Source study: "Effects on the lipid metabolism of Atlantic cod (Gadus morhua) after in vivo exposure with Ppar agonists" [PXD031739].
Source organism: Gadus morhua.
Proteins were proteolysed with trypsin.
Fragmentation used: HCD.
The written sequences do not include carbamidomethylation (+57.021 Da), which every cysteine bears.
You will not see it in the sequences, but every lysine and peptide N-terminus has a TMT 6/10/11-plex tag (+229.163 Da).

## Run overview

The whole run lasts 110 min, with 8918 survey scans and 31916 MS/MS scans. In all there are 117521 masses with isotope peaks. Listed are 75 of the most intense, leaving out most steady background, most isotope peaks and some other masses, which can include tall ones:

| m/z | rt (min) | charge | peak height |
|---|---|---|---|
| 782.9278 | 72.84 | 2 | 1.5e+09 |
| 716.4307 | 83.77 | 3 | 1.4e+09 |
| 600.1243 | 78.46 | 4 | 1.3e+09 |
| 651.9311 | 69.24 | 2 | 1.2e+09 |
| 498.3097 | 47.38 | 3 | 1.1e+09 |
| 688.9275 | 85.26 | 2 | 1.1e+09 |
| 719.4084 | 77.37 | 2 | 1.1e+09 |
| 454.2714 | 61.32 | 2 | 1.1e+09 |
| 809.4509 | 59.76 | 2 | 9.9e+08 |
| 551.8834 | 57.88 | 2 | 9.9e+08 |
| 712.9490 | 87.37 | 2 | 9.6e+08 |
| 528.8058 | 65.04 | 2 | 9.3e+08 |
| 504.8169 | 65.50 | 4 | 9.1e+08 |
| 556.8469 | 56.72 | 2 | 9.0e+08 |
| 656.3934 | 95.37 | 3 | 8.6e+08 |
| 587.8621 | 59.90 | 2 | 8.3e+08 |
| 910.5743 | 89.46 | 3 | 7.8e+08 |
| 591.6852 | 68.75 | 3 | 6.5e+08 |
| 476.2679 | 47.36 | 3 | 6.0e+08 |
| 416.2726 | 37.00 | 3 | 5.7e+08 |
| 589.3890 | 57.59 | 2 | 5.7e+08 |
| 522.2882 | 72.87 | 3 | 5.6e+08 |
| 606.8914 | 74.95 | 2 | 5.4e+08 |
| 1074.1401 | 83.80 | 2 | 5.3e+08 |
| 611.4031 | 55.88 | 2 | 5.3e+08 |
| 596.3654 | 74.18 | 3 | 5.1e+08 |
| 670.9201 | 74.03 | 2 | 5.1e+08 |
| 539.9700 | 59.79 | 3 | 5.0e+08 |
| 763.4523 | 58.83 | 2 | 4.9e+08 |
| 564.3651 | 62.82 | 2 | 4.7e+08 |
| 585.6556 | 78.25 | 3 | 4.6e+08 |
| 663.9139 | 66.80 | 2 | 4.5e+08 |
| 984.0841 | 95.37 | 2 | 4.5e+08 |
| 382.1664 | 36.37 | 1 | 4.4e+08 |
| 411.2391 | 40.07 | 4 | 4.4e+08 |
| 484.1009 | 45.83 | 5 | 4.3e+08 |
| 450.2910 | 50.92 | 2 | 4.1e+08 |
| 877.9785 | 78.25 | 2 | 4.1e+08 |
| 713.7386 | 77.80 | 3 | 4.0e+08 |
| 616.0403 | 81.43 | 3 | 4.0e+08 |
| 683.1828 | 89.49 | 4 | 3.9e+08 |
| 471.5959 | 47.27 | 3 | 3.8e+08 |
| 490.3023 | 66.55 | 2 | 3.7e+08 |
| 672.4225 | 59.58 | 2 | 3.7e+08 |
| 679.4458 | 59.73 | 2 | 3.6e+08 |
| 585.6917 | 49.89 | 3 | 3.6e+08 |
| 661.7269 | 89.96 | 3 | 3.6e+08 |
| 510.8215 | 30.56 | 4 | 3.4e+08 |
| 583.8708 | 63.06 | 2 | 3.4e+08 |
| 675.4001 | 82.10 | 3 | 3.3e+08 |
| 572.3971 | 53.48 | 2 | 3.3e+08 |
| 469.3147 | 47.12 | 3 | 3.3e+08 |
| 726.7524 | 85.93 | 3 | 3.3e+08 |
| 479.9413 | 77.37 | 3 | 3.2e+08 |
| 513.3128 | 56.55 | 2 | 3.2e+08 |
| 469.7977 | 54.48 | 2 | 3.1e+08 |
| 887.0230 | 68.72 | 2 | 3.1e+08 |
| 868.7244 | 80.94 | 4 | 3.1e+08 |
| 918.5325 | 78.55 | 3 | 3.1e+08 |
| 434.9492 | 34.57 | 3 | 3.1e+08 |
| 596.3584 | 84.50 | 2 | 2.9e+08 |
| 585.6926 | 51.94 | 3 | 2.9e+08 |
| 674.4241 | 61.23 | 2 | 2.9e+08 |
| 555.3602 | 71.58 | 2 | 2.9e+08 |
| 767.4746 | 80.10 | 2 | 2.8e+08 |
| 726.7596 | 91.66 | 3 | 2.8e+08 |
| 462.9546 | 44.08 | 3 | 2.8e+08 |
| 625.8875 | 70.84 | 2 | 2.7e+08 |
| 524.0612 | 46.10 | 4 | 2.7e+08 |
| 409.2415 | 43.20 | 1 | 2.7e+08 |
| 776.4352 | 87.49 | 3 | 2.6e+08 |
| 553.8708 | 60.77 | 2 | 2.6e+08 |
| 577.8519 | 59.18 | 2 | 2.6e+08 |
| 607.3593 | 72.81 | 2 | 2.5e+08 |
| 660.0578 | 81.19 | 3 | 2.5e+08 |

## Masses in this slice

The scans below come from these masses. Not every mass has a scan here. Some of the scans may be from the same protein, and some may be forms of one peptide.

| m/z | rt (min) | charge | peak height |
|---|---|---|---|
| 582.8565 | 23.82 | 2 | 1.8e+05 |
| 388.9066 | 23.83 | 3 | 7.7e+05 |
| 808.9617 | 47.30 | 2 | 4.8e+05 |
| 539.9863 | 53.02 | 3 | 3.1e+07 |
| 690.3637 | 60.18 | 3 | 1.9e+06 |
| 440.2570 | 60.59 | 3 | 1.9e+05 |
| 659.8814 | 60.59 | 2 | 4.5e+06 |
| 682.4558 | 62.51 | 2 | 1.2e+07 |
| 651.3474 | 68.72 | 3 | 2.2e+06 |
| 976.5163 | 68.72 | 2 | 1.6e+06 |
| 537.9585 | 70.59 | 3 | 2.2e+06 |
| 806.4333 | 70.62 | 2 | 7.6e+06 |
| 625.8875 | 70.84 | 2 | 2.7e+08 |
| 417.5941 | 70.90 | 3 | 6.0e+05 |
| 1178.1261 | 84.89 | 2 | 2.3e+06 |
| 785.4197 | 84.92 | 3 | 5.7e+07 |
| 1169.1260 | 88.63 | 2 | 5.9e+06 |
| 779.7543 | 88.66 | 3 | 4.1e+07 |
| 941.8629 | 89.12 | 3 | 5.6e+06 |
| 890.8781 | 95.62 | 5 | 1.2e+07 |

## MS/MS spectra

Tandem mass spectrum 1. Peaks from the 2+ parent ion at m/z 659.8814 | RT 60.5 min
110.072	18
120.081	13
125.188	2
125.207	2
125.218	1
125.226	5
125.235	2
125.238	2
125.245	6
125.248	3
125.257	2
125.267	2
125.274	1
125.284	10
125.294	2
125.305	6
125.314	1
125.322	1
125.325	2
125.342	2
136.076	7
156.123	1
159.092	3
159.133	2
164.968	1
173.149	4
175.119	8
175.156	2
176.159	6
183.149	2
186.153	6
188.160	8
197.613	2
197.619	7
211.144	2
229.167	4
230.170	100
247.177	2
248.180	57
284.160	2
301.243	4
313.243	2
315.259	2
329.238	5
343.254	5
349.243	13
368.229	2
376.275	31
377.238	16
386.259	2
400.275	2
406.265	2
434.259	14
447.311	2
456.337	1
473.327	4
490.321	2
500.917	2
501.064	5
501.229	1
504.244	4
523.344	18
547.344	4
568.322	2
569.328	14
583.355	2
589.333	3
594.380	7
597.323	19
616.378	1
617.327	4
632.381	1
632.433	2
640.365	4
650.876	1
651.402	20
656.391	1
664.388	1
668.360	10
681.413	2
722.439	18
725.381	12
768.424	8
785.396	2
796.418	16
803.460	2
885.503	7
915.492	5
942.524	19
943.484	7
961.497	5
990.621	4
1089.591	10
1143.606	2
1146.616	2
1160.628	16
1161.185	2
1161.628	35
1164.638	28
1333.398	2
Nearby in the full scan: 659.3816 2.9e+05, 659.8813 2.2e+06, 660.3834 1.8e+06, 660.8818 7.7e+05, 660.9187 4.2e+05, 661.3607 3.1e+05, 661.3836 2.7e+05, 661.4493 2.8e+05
Suggested sequence: FGYAGAFK
Confidence: 99%
Peak labels: 120.081 imm(F), 136.076 imm(Y), 230.170 intact tag, 349.243 a1, 376.275 y1, 377.238 b1, 406.265 a2, 434.259 b2, 523.344 y2, 569.328 a3, 594.380 y3, 597.323 b3, 640.365 a4, 650.876 prec-H2O++, 651.402 y4, 668.360 b4, 722.439 y5, 725.381 b5, 768.424 a6, 796.418 b6, 885.503 y6, 915.492 a7, 942.524 y7, 943.484 b7

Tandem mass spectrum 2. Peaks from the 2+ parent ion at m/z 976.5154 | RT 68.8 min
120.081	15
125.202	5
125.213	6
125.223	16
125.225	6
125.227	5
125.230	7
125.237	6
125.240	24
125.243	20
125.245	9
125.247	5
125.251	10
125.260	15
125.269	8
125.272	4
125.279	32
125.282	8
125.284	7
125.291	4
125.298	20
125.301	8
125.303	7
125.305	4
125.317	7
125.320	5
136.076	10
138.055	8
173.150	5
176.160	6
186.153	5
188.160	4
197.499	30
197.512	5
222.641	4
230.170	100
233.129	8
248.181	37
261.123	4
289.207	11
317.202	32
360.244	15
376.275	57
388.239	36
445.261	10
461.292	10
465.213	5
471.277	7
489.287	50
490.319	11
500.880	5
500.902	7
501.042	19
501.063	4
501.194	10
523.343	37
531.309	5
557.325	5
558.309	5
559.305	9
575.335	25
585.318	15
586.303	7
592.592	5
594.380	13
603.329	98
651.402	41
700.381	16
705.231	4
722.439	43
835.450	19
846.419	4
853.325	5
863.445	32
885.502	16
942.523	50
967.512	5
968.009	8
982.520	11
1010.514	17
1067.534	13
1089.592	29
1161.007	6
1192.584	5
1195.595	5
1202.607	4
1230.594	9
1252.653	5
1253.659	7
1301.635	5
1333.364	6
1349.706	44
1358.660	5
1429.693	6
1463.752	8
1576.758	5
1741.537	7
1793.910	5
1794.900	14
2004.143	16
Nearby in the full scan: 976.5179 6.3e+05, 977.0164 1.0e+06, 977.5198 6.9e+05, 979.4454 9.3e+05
Compared with scan 1, this peptide measures about 633.27 Da heavier. Recurring here: scan 1's y1, y2, y3, y4, y5, y6 and y7. Moved by the same mass: scan 1's b1 to 1010.514 (b7 here), b2 to 1067.534 (b8 here), b3 to 1230.594 (b9 here), b4 to 1301.635 (b10 here), b5 to 1358.660 (b11 here).
Suggested sequence: SATNPYFGYAGAFK
Confidence: 99%
Peak labels: 120.081 imm(F), 136.076 imm(Y), 230.170 intact tag, 233.129 int(PY-CO), 261.123 int(PY), 289.207 a1, 317.202 b1, 360.244 a2, 376.275 y1, 388.239 b2, 461.292 a3, 465.213 int(PYFG), 471.277 b3-H2O, 489.287 b3, 523.343 y2, 575.335 a4, 585.318 b4-H2O, 586.303 b4-NH3, 594.380 y3, 603.329 b4, 651.402 y4, 700.381 b5, 722.439 y5, 835.450 a6, 846.419 b6-NH3, 863.445 b6, 885.502 y6, 942.523 y7, 967.512 prec-H2O++, 968.009 prec-NH3++, 982.520 a7, 1010.514 b7, 1067.534 b8, 1089.592 y8, 1202.607 a9, 1230.594 b9, 1252.653 y9, 1253.659 y9 isotope, 1301.635 b10, 1349.706 y10, 1358.660 b11, 1429.693 b12, 1463.752 y11, 1576.758 b13

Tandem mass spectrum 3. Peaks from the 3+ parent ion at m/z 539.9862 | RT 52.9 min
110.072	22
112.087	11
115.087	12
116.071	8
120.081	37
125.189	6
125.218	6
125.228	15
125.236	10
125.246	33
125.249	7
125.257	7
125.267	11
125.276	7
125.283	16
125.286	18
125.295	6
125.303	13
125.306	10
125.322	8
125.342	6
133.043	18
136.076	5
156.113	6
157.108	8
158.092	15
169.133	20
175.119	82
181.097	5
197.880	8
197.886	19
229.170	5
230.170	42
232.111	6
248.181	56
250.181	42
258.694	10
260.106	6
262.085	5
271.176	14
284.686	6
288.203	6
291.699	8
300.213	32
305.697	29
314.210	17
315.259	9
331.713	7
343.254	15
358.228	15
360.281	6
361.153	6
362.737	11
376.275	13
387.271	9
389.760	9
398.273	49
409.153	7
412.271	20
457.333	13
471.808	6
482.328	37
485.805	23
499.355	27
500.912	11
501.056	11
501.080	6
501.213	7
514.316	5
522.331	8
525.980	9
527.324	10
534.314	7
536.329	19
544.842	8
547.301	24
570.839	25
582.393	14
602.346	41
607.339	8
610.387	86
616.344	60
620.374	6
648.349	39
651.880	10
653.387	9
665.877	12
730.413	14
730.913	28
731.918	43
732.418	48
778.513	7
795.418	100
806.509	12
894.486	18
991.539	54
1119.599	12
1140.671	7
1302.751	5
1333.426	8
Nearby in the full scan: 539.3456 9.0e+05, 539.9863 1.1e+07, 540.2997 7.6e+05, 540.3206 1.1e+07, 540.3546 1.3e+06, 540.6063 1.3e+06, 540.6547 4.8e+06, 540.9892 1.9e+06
Suggested sequence: LRQPVFTCVLR
Confidence: 99%
Peak labels: 112.087 imm(R-NH3), 120.081 imm(F), 133.043 imm(C(cam)), 157.108 y1-H2O, 158.092 y1-NH3, 175.119 y1, 230.170 intact tag, 232.111 int(CV-CO), 250.181 b2++, 260.106 int(CV), 262.085 int(TC), 271.176 y2-NH3, 288.203 y2, 305.697 b3-NH3++, 314.210 b3++, 315.259 a1, 343.254 b1, 361.153 int(TCV), 362.737 b4++, 387.271 y3, 409.153 int(FTC), 412.271 b5++, 482.328 b2-NH3, 485.805 b6++, 499.355 b2, 527.324 b7-H2O++, 534.314 prec-NH3+++, 536.329 b7++, 547.301 y4, 607.339 b8-H2O++, 610.387 b3-NH3, 616.344 b8++, 648.349 y5, 665.877 b9++, 795.418 y6, 806.509 b5-NH3, 894.486 y7, 991.539 y8, 1119.599 y9

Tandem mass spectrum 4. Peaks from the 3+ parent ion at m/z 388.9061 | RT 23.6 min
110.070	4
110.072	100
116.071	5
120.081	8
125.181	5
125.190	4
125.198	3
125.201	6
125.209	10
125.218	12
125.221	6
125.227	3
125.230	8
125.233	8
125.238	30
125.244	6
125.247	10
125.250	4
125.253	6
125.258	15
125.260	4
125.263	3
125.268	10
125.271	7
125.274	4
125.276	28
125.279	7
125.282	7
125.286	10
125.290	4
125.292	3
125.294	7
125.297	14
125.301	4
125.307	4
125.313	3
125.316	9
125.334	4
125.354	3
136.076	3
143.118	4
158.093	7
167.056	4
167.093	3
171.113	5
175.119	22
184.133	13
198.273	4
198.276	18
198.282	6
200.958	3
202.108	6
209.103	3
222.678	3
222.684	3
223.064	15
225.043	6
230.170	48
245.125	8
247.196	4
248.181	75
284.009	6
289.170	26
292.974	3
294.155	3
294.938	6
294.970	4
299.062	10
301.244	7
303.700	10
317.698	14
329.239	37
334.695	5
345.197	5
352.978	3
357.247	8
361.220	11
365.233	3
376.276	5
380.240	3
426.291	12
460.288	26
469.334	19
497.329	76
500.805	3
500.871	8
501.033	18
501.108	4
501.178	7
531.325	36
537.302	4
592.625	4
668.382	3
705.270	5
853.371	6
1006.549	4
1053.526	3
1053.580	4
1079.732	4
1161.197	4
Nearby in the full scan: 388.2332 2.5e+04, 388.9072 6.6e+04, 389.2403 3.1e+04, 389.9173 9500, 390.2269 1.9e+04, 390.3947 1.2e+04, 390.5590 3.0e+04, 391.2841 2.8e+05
Suggested sequence: VPAHAVVSR
Confidence: 99%
Peak labels: 110.072 imm(H), 158.093 y1-NH3, 175.119 y1, 230.170 intact tag, 245.125 y2-NH3, 301.244 a1, 317.698 b4++, 329.239 b1, 334.695 y6++, 361.220 y3, 426.291 b2, 460.288 y4, 469.334 a3, 497.329 b3, 531.325 y5, 668.382 y6

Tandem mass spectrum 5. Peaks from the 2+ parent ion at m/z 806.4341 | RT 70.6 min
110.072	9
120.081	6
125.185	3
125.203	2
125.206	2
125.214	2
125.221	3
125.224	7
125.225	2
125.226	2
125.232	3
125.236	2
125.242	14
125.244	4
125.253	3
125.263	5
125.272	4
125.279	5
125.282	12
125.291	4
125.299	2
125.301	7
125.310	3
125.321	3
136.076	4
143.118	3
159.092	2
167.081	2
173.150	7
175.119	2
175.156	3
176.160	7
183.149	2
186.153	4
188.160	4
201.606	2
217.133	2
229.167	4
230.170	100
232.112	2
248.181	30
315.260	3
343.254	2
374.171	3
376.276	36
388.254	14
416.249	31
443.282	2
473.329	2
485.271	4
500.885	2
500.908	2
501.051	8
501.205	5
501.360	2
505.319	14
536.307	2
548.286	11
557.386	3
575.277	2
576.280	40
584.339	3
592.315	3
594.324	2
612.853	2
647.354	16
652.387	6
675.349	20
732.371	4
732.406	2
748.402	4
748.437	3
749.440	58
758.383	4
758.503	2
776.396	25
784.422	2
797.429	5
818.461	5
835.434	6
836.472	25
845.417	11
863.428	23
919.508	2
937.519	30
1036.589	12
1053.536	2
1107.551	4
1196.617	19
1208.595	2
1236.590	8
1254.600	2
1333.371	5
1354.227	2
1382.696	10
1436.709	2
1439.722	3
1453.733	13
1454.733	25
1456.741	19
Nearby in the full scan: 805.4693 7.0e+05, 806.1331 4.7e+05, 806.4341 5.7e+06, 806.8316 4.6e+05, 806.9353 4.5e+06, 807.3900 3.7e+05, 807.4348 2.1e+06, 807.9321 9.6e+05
Suggested sequence: WCVTSPFEK
Confidence: 99%
Peak labels: 120.081 imm(F), 159.092 imm(W), 230.170 intact tag, 374.171 int(PFE), 376.276 y1, 388.254 a1, 416.249 b1, 505.319 y2, 548.286 a2, 576.280 b2, 647.354 a3, 652.387 y3, 675.349 b3, 732.406 y4-NH3, 748.402 a4, 749.440 y4, 758.383 b4-H2O, 776.396 b4, 797.429 prec-H2O++, 818.461 y5-H2O, 835.434 a5, 836.472 y5, 845.417 b5-H2O, 863.428 b5, 919.508 y6-H2O, 937.519 y6, 1036.589 y7, 1107.551 b7, 1196.617 y8, 1208.595 a8, 1236.590 b8

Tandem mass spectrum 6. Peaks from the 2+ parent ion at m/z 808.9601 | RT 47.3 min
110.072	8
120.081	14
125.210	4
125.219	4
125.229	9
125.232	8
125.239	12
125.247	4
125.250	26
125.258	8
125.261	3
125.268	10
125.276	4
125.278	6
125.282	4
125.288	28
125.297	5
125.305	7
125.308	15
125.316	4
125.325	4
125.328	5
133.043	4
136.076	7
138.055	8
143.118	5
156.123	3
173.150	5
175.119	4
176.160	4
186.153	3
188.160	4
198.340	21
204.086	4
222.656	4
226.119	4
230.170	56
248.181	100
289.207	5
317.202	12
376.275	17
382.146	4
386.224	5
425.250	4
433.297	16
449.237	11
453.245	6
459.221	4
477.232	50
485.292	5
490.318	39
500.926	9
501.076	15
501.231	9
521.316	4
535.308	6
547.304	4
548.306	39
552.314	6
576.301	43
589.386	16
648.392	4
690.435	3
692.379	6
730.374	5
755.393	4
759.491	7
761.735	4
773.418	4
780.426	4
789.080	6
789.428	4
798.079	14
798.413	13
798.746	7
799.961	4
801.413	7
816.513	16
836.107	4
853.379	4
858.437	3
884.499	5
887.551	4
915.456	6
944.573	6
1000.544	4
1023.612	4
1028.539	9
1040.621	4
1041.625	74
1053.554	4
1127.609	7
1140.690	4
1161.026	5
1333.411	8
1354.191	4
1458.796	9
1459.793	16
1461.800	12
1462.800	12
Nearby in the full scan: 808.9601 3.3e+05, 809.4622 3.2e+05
Suggested sequence: SCVPGAGGLVGGK
Confidence: 99%
Peak labels: 133.043 imm(C(cam)), 226.119 int(PGA), 230.170 intact tag, 289.207 a1, 317.202 b1, 376.275 y1, 433.297 y2, 449.237 a2, 453.245 int(PGAGGL), 459.221 b2-H2O, 477.232 b2, 490.318 y3, 521.316 y10++, 548.306 a3, 576.301 b3, 589.386 y4, 730.374 b5, 759.491 y6, 773.418 a6, 799.961 prec-H2O++, 801.413 b6, 816.513 y7, 858.437 b7, 887.551 y8, 915.456 b8, 944.573 y9, 1000.544 a9, 1028.539 b9, 1041.625 y10, 1127.609 b10, 1140.690 y11

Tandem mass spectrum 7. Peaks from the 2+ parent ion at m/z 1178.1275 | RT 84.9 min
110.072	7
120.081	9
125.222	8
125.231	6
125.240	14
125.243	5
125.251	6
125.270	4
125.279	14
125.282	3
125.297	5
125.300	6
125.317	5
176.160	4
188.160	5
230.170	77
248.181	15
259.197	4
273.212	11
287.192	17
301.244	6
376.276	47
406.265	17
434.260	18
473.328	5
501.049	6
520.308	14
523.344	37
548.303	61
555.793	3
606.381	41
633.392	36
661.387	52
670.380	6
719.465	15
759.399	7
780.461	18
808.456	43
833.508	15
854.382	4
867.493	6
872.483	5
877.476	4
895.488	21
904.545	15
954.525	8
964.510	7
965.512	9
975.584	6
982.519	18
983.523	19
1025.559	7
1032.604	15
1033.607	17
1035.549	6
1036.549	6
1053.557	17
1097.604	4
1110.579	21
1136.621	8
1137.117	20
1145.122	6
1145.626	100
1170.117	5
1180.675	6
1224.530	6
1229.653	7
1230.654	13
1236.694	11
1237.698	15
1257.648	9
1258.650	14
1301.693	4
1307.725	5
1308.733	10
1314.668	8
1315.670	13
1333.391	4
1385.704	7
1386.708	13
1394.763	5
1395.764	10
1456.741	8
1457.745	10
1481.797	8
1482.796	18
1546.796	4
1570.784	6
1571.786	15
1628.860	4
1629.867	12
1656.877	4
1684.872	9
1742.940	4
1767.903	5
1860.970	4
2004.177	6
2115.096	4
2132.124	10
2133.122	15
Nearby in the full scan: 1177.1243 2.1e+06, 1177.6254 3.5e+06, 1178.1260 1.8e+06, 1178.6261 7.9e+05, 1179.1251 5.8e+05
Suggested sequence: GFNLFSSAGFGAANLM[Oxidation]FK isolated at M+2
Confidence: 70%
Could also be: GFNLFSSAGFGAAN[Deamidated]LM[Oxidation]FK isolated at M+1, 25%
Peak labels for the leading candidate: 120.081 imm(F), 230.170 intact tag, 259.197 a1, 287.192 b1, 376.276 y1, 406.265 a2, 434.260 b2, 520.308 a3, 523.344 y2, 548.303 b3, 606.381 y3-CH4SO, 633.392 a4, 661.387 b4, 670.380 y3, 719.465 y4-CH4SO, 780.461 a5, 808.456 b5, 833.508 y5-CH4SO, 867.493 a6, 877.476 b6-H2O, 895.488 b6, 904.545 y6-CH4SO, 954.525 a7, 964.510 b7-H2O, 965.512 b7-H2O isotope, 975.584 y7-CH4SO, 982.519 b7, 983.523 b7 isotope, 1025.559 a8, 1032.604 y8-CH4SO, 1033.607 y8-CH4SO isotope, 1035.549 b8-H2O, 1036.549 b8-H2O isotope, 1053.557 b8, 1110.579 b9, 1145.122 prec-CH4SO++, 1145.626 prec-CH4SO++ isotope, 1229.653 a10, 1230.654 a10 isotope, 1236.694 y10-CH4SO, 1237.698 y10-CH4SO isotope, 1257.648 b10, 1258.650 b10 isotope, 1307.725 y11-CH4SO, 1308.733 y11-CH4SO isotope, 1314.668 b11, 1315.670 b11 isotope, 1385.704 b12, 1386.708 b12 isotope, 1394.763 y12-CH4SO, 1395.764 y12-CH4SO isotope, 1456.741 b13, 1457.745 b13 isotope, 1481.797 y13-CH4SO, 1482.796 y13-CH4SO isotope, 1570.784 b14, 1571.786 b14 isotope, 1628.860 y14-CH4SO, 1629.867 y14-CH4SO isotope

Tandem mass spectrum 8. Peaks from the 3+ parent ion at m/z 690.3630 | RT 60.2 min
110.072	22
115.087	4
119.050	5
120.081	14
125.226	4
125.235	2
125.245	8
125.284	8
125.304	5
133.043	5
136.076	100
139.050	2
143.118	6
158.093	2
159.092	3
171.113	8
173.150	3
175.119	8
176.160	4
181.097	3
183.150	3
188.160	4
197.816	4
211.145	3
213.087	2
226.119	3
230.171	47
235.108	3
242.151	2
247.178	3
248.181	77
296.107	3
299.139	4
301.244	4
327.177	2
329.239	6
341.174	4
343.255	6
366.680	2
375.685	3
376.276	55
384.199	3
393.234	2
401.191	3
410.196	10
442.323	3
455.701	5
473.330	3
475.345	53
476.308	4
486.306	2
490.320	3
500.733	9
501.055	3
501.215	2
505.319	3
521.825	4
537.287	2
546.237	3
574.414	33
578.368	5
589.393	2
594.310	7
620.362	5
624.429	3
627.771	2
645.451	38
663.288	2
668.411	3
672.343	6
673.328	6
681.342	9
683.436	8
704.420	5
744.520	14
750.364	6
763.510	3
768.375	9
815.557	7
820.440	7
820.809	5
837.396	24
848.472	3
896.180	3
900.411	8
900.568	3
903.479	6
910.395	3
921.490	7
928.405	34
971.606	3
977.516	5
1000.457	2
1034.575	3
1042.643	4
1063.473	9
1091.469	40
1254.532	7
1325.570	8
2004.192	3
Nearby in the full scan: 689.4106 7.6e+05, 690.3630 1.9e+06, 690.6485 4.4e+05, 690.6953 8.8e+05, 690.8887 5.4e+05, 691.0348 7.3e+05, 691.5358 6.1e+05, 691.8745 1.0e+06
Suggested sequence: YGSGSSCYYAVAVVK
Confidence: 99%
Peak labels: 133.043 imm(C(cam)), 136.076 imm(Y), 143.118 int(AV-CO), 171.113 int(AV), 230.171 intact tag, 235.108 int(YA), 242.151 int(AVA), 376.276 y1, 393.234 b1, 475.345 y2, 537.287 b3, 574.414 y3, 594.310 b4, 645.451 y4, 681.342 b5, 744.520 y5, 750.364 b6-H2O, 768.375 b6, 815.557 y6, 900.411 a7, 910.395 b7-H2O, 928.405 b7, 1063.473 a8, 1091.469 b8, 1254.532 b9, 1325.570 b10

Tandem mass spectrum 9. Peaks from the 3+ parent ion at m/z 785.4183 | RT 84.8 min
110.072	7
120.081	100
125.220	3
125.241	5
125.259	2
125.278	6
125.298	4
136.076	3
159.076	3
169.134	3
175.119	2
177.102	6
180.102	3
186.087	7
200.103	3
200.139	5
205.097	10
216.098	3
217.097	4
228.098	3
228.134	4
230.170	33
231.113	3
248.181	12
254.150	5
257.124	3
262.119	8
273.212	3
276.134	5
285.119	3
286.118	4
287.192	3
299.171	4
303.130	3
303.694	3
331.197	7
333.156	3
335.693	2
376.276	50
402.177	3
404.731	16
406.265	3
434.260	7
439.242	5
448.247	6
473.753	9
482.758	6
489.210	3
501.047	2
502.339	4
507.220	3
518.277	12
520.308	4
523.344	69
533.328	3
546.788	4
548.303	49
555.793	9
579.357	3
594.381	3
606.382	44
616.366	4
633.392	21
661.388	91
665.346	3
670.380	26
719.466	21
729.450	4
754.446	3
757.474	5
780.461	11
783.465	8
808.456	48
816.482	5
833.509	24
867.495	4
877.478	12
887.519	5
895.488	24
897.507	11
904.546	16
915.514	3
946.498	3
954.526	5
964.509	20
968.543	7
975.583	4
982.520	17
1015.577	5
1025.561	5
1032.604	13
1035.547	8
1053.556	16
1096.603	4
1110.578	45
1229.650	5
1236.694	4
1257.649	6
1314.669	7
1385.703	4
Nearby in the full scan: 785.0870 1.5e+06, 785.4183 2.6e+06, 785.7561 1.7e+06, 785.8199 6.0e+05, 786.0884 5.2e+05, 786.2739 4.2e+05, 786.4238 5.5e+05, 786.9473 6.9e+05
Suggested sequence: GFNLFSSAGFGAANLM[Oxidation]FK isolated at M+1
Confidence: 99%
Peak labels: 120.081 imm(F), 159.076 int(SA), 177.102 int(GF-CO), 186.087 int(AN), 200.103 int(GAA), 200.139 int(NL-CO), 205.097 int(GF), 216.098 int(SAG), 228.134 int(NL), 230.170 intact tag, 257.124 int(AAN), 262.119 int(FN), 276.134 int(AGF), 287.192 b1, 299.171 int(ANL), 303.130 int(SSAG), 303.694 y3-CH4SO++, 333.156 int(AGFG), 335.693 y3++, 376.276 y1, 406.265 a2, 434.260 b2, 520.308 a3, 523.344 y2, 548.303 b3, 606.382 y3-CH4SO, 633.392 a4, 661.388 b4, 670.380 y3, 719.466 y4-CH4SO, 780.461 a5, 783.465 y4, 808.456 b5, 833.509 y5-CH4SO, 867.495 a6, 877.478 b6-H2O, 895.488 b6, 897.507 y5, 904.546 y6-CH4SO, 954.526 a7, 964.509 b7-H2O, 968.543 y6, 975.583 y7-CH4SO, 982.520 b7, 1025.561 a8, 1032.604 y8-CH4SO, 1035.547 b8-H2O, 1053.556 b8, 1096.603 y8, 1110.578 b9, 1229.650 a10, 1236.694 y10-CH4SO, 1257.649 b10, 1314.669 b11, 1385.703 b12

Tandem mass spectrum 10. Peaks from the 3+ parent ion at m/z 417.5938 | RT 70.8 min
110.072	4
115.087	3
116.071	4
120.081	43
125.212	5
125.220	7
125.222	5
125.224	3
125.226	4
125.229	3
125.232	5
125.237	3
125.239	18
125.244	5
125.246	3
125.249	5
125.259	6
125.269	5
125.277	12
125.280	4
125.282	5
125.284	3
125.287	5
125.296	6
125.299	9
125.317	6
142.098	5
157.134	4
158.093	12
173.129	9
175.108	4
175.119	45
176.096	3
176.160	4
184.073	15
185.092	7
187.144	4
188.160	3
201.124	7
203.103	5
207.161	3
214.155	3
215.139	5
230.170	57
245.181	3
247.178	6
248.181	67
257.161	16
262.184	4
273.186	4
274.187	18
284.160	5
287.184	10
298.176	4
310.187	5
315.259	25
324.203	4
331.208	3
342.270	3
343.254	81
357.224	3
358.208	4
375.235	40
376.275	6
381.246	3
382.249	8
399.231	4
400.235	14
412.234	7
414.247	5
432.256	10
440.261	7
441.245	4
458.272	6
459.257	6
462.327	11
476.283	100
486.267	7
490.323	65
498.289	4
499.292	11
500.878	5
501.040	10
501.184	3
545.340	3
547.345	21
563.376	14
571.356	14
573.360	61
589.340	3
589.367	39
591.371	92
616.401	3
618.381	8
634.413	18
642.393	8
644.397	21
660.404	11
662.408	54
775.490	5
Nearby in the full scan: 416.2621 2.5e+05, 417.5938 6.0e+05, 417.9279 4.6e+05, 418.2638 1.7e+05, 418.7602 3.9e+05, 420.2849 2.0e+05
Suggested sequence: IFTALTTVR
Confidence: 99%
Peak labels: 120.081 imm(F), 158.093 y1-NH3, 173.129 int(TV-CO), 175.108 int(TT-CO), 175.119 y1, 185.092 int(TT-H2O), 187.144 int(LT-CO), 201.124 int(TV), 203.103 int(TT), 215.139 int(LT), 230.170 intact tag, 257.161 y2-NH3, 274.187 y2, 315.259 a1, 343.254 b1, 357.224 y3-H2O, 358.208 y3-NH3, 375.235 y3, 458.272 y4-H2O, 459.257 y4-NH3, 462.327 a2, 476.283 y4, 490.323 b2, 563.376 a3, 571.356 y5-H2O, 573.360 b3-H2O, 589.367 y5, 591.371 b3, 634.413 a4, 642.393 y6-H2O, 644.397 b4-H2O, 660.404 y6, 662.408 b4, 775.490 b5

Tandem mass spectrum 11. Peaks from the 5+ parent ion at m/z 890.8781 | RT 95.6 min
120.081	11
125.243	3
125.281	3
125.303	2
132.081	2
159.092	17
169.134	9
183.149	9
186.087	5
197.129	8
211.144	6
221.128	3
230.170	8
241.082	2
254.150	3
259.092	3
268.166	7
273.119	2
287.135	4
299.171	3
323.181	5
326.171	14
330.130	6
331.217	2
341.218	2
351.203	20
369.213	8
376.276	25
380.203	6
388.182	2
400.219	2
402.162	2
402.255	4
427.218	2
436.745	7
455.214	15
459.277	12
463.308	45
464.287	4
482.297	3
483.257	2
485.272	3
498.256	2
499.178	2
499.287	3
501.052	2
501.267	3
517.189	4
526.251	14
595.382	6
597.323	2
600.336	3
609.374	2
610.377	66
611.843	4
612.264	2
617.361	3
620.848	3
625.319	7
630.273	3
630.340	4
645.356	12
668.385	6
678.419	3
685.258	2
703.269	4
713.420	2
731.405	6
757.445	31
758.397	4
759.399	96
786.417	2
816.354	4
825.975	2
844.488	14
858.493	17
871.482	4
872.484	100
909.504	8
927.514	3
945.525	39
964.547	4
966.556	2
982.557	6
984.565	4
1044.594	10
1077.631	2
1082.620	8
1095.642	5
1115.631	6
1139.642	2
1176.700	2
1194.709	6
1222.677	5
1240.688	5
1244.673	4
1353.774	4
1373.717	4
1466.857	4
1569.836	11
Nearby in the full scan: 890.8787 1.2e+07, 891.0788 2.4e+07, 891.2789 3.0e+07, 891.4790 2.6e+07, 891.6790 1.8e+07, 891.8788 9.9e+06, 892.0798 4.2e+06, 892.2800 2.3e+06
Suggested sequence: TAGWNIPIGTLLTTGQLVWSGQEDLPVEEAVSTFFSK
Confidence: 99%
Peak labels: 120.081 imm(F), 159.092 imm(W), 169.134 int(PV-CO), 183.149 int(IP-CO), 186.087 int(GQ), 197.129 int(PV), 211.144 int(IP), 230.170 intact tag, 241.082 int(EE-H2O), 259.092 int(EE), 268.166 int(PIG), 273.119 int(SGQ), 287.135 int(TGQ), 299.171 int(GQL), 326.171 int(DLP), 330.130 int(EEA), 331.217 b1, 341.218 int(QLV), 369.213 int(PIGT), 376.276 y1, 388.182 int(TTGQ), 400.219 int(TGQL), 402.162 int(SGQE), 402.255 b2, 455.214 int(EDLP), 459.277 b3, 463.308 y2, 482.297 int(PIGTL), 526.251 int(PVEEA), 595.382 int(PIGTLL), 610.377 y3, 617.361 a4, 625.319 int(PVEEAV), 645.356 b4, 731.405 a5, 757.445 y4, 759.399 b5, 844.488 a6, 858.493 y5, 872.484 b6, 927.514 y6-H2O, 945.525 y6, 1044.594 y7, 1082.620 b8, 1115.631 y8, 1139.642 b9, 1222.677 b10-H2O, 1240.688 b10, 1244.673 y9, 1353.774 b11, 1373.717 y10, 1466.857 b12, 1569.836 y12

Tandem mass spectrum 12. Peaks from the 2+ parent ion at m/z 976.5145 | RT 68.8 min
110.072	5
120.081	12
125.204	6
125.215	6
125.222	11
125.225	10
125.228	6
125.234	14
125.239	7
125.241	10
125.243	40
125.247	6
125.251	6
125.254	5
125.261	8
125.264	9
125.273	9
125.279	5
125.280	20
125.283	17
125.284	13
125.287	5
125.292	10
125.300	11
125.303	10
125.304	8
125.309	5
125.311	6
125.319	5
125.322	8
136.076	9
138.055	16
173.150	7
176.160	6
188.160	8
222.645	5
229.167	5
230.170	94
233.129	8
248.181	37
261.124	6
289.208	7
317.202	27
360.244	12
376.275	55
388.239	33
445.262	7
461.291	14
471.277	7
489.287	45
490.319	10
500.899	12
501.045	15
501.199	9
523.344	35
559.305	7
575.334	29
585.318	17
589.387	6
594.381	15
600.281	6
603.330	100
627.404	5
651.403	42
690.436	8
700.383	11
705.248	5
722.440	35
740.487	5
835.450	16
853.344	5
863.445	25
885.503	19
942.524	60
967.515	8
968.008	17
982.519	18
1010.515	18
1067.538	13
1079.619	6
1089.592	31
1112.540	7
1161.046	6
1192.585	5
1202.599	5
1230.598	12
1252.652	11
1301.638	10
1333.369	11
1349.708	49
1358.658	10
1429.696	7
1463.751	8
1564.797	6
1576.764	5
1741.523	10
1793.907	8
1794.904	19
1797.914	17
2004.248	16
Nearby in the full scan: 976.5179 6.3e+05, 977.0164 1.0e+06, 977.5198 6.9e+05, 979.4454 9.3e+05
Same precursor as scan 2 and at about the same time. Recurring here: scan 2's y4, y5, y6, y7, y8, y9, y10 and y11.
Suggested sequence: SATNPYFGYAGAFK
Confidence: 90%
Peak labels: 120.081 imm(F), 136.076 imm(Y), 230.170 intact tag, 233.129 int(PY-CO), 261.124 int(PY), 289.208 a1, 317.202 b1, 360.244 a2, 376.275 y1, 388.239 b2, 461.291 a3, 471.277 b3-H2O, 489.287 b3, 523.344 y2, 575.334 a4, 585.318 b4-H2O, 594.381 y3, 603.330 b4, 651.403 y4, 700.383 b5, 722.440 y5, 835.450 a6, 863.445 b6, 885.503 y6, 942.524 y7, 967.515 prec-H2O++, 968.008 prec-NH3++, 982.519 a7, 1010.515 b7, 1067.538 b8, 1089.592 y8, 1202.599 a9, 1230.598 b9, 1252.652 y9, 1301.638 b10, 1349.708 y10, 1358.658 b11, 1429.696 b12, 1463.751 y11, 1564.797 y12, 1576.764 b13

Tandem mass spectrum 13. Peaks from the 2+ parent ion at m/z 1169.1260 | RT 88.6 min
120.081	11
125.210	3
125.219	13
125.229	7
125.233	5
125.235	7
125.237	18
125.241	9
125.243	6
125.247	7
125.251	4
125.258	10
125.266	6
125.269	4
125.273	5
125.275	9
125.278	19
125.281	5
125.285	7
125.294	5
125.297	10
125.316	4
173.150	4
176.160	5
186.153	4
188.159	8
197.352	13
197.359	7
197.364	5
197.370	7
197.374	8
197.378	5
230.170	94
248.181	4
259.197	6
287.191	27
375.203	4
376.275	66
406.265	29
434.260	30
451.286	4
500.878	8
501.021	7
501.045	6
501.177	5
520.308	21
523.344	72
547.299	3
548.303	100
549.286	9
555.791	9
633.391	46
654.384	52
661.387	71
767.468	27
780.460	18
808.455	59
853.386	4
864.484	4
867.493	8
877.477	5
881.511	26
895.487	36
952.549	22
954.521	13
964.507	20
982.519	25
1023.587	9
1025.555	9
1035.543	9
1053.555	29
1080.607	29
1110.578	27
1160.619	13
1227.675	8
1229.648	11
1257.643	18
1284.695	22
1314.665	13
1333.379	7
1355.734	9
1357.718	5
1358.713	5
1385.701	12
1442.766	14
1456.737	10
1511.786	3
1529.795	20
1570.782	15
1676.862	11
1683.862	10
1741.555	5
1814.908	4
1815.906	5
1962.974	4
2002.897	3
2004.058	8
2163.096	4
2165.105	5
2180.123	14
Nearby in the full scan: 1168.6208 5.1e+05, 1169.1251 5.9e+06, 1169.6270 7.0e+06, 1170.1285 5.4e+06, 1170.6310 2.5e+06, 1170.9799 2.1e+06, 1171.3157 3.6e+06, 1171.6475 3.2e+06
Suggested sequence: GFNLFSSAGFGAANLMFK
Confidence: 99%
Peak labels: 120.081 imm(F), 230.170 intact tag, 259.197 a1, 287.191 b1, 375.203 int(FNL), 376.275 y1, 406.265 a2, 434.260 b2, 520.308 a3, 523.344 y2, 548.303 b3, 633.391 a4, 654.384 y3, 661.387 b4, 767.468 y4, 780.460 a5, 808.455 b5, 864.484 y5-NH3, 867.493 a6, 877.477 b6-H2O, 881.511 y5, 895.487 b6, 952.549 y6, 954.521 a7, 964.507 b7-H2O, 982.519 b7, 1023.587 y7, 1025.555 a8, 1035.543 b8-H2O, 1053.555 b8, 1080.607 y8, 1110.578 b9, 1160.619 prec-NH3++, 1227.675 y9, 1229.648 a10, 1257.643 b10, 1284.695 y10, 1314.665 b11, 1355.734 y11, 1357.718 a12, 1358.713 a12 isotope, 1385.701 b12, 1442.766 y12, 1456.737 b13, 1511.786 y13-H2O, 1529.795 y13, 1570.782 b14, 1676.862 y14, 1683.862 b15, 1814.908 b16, 1815.906 b16 isotope

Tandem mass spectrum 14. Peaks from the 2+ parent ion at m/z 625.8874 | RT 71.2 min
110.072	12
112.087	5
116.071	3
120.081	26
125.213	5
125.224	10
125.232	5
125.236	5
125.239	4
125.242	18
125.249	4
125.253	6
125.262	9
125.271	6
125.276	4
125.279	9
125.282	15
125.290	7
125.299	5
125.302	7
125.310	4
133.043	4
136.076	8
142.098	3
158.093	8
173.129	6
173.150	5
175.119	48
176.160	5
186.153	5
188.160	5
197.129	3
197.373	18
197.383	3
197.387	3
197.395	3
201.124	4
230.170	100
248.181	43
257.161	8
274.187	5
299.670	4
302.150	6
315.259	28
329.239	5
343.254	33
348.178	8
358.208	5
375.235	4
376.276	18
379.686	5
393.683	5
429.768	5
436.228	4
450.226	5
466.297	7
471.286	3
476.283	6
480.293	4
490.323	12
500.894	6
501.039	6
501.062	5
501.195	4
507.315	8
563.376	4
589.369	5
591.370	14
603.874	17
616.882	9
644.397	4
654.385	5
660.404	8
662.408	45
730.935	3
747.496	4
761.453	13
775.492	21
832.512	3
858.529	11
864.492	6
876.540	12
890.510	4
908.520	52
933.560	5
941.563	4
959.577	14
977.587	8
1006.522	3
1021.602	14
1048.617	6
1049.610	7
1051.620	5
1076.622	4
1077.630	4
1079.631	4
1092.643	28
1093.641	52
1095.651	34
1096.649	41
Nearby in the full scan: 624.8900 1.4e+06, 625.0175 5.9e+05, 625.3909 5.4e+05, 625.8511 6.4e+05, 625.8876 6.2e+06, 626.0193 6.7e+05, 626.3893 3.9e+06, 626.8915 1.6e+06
Same neutral mass as scan 10, in a different charge state and at about the same time. Shared peaks include scan 10's b4, b5, y1, y2, y3, y4, y5 and y6.
Suggested sequence: IFTALTTVR
Confidence: 99%
Peak labels: 112.087 imm(R-NH3), 120.081 imm(F), 158.093 y1-NH3, 175.119 y1, 230.170 intact tag, 257.161 y2-NH3, 274.187 y2, 315.259 a1, 343.254 b1, 358.208 y3-NH3, 375.235 y3, 476.283 y4, 490.323 b2, 563.376 a3, 589.369 y5, 591.370 b3, 616.882 prec-H2O++, 644.397 b4-H2O, 660.404 y6, 662.408 b4, 747.496 a5, 761.453 y7, 775.492 b5, 858.529 b6-H2O, 876.540 b6, 890.510 y8-H2O, 908.520 y8, 959.577 b7-H2O, 977.587 b7

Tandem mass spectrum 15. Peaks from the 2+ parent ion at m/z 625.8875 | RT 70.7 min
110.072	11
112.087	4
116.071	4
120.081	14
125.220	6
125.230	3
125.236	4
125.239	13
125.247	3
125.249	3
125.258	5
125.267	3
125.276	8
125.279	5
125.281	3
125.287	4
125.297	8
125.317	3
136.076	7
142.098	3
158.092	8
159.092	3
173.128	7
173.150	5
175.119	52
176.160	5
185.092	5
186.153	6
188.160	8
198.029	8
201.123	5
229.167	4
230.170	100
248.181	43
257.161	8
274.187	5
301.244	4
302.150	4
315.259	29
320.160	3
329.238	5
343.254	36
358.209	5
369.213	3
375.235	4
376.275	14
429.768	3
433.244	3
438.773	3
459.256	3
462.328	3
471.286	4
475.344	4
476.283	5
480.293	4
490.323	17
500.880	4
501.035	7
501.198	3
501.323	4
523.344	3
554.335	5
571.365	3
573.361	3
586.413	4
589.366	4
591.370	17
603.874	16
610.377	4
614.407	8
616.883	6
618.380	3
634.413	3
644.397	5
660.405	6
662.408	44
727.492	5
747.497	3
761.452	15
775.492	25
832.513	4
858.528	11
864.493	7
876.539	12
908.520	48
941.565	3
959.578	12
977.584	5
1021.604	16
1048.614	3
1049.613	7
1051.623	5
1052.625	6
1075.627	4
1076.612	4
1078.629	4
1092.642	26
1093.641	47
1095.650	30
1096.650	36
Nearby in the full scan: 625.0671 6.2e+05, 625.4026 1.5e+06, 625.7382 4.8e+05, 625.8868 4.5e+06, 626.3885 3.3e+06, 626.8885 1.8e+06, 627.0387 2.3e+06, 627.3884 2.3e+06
Same precursor as scan 14. Shared peaks include scan 14's y1, y2, y3, y4, y5, y6, y7 and y8.
Suggested sequence: IFTALTTVR
Confidence: 99%
Peak labels: 112.087 imm(R-NH3), 120.081 imm(F), 158.092 y1-NH3, 175.119 y1, 230.170 intact tag, 257.161 y2-NH3, 274.187 y2, 302.150 int(FTA-H2O), 315.259 a1, 320.160 int(FTA), 343.254 b1, 358.209 y3-NH3, 375.235 y3, 433.244 int(FTAL), 459.256 y4-NH3, 462.328 a2, 476.283 y4, 490.323 b2, 573.361 b3-H2O, 589.366 y5, 591.370 b3, 616.883 prec-H2O++, 634.413 a4, 644.397 b4-H2O, 660.405 y6, 662.408 b4, 747.497 a5, 761.452 y7, 775.492 b5, 858.528 b6-H2O, 876.539 b6, 908.520 y8, 959.578 b7-H2O, 977.584 b7

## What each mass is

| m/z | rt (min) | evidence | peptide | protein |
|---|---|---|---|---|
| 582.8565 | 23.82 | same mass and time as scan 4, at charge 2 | VPAHAVVSR | Serotransferrin (A0A8C4ZBT5) |
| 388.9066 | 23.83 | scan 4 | VPAHAVVSR | Serotransferrin (A0A8C4ZBT5) |
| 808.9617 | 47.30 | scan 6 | SCVPGAGGLVGGK | Serotransferrin (A0A8C4ZBT5) |
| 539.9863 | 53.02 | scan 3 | LRQPVFTCVLR | Serotransferrin (A0A8C4ZBT5) |
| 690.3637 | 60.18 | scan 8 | YGSGSSCYYAVAVVK | Serotransferrin (A0A8C4ZBT5) |
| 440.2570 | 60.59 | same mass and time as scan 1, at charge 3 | FGYAGAFK | Serotransferrin (A0A8C4ZBT5) |
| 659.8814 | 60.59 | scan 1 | FGYAGAFK | Serotransferrin (A0A8C4ZBT5) |
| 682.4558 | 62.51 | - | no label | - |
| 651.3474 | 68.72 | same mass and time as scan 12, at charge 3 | SATNPYFGYAGAFK | Serotransferrin (A0A8C4ZBT5) |
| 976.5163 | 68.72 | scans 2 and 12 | SATNPYFGYAGAFK | Serotransferrin (A0A8C4ZBT5) |
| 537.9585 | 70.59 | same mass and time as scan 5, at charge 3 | WCVTSPFEK | Serotransferrin (A0A8C4ZBT5) |
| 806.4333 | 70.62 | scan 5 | WCVTSPFEK | Serotransferrin (A0A8C4ZBT5) |
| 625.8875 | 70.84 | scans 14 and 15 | IFTALTTVR | Serotransferrin (A0A8C4ZBT5) |
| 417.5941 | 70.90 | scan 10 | IFTALTTVR | Serotransferrin (A0A8C4ZBT5) |
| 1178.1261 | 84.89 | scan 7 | GFNLFSSAGFGAANLM[Oxidation]FK isolated at M+2 (uncertain) | Serotransferrin (A0A8C4ZBT5) |
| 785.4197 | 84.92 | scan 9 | GFNLFSSAGFGAANLM[Oxidation]FK isolated at M+1 | Serotransferrin (A0A8C4ZBT5) |
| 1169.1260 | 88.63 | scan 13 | GFNLFSSAGFGAANLMFK | Serotransferrin (A0A8C4ZBT5) |
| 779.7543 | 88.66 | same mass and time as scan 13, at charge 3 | GFNLFSSAGFGAANLMFK | Serotransferrin (A0A8C4ZBT5) |
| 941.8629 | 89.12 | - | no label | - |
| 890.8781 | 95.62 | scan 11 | TAGWNIPIGTLLTTGQLVWSGQEDLPVEEAVSTFFSK | Serotransferrin (A0A8C4ZBT5) |

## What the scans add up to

- Scans 1, 2, 3, 4, 5, 6, 7, 8, 9, 10, 11, 12, 13, 14 and 15: 10 peptides of Serotransferrin (LOC115548408, A0A8C4ZBT5). These scans cover residues 26-34, 42-52, 95-109, 132-181, 193-206, 254-262 and 271-297 of its 689 residues.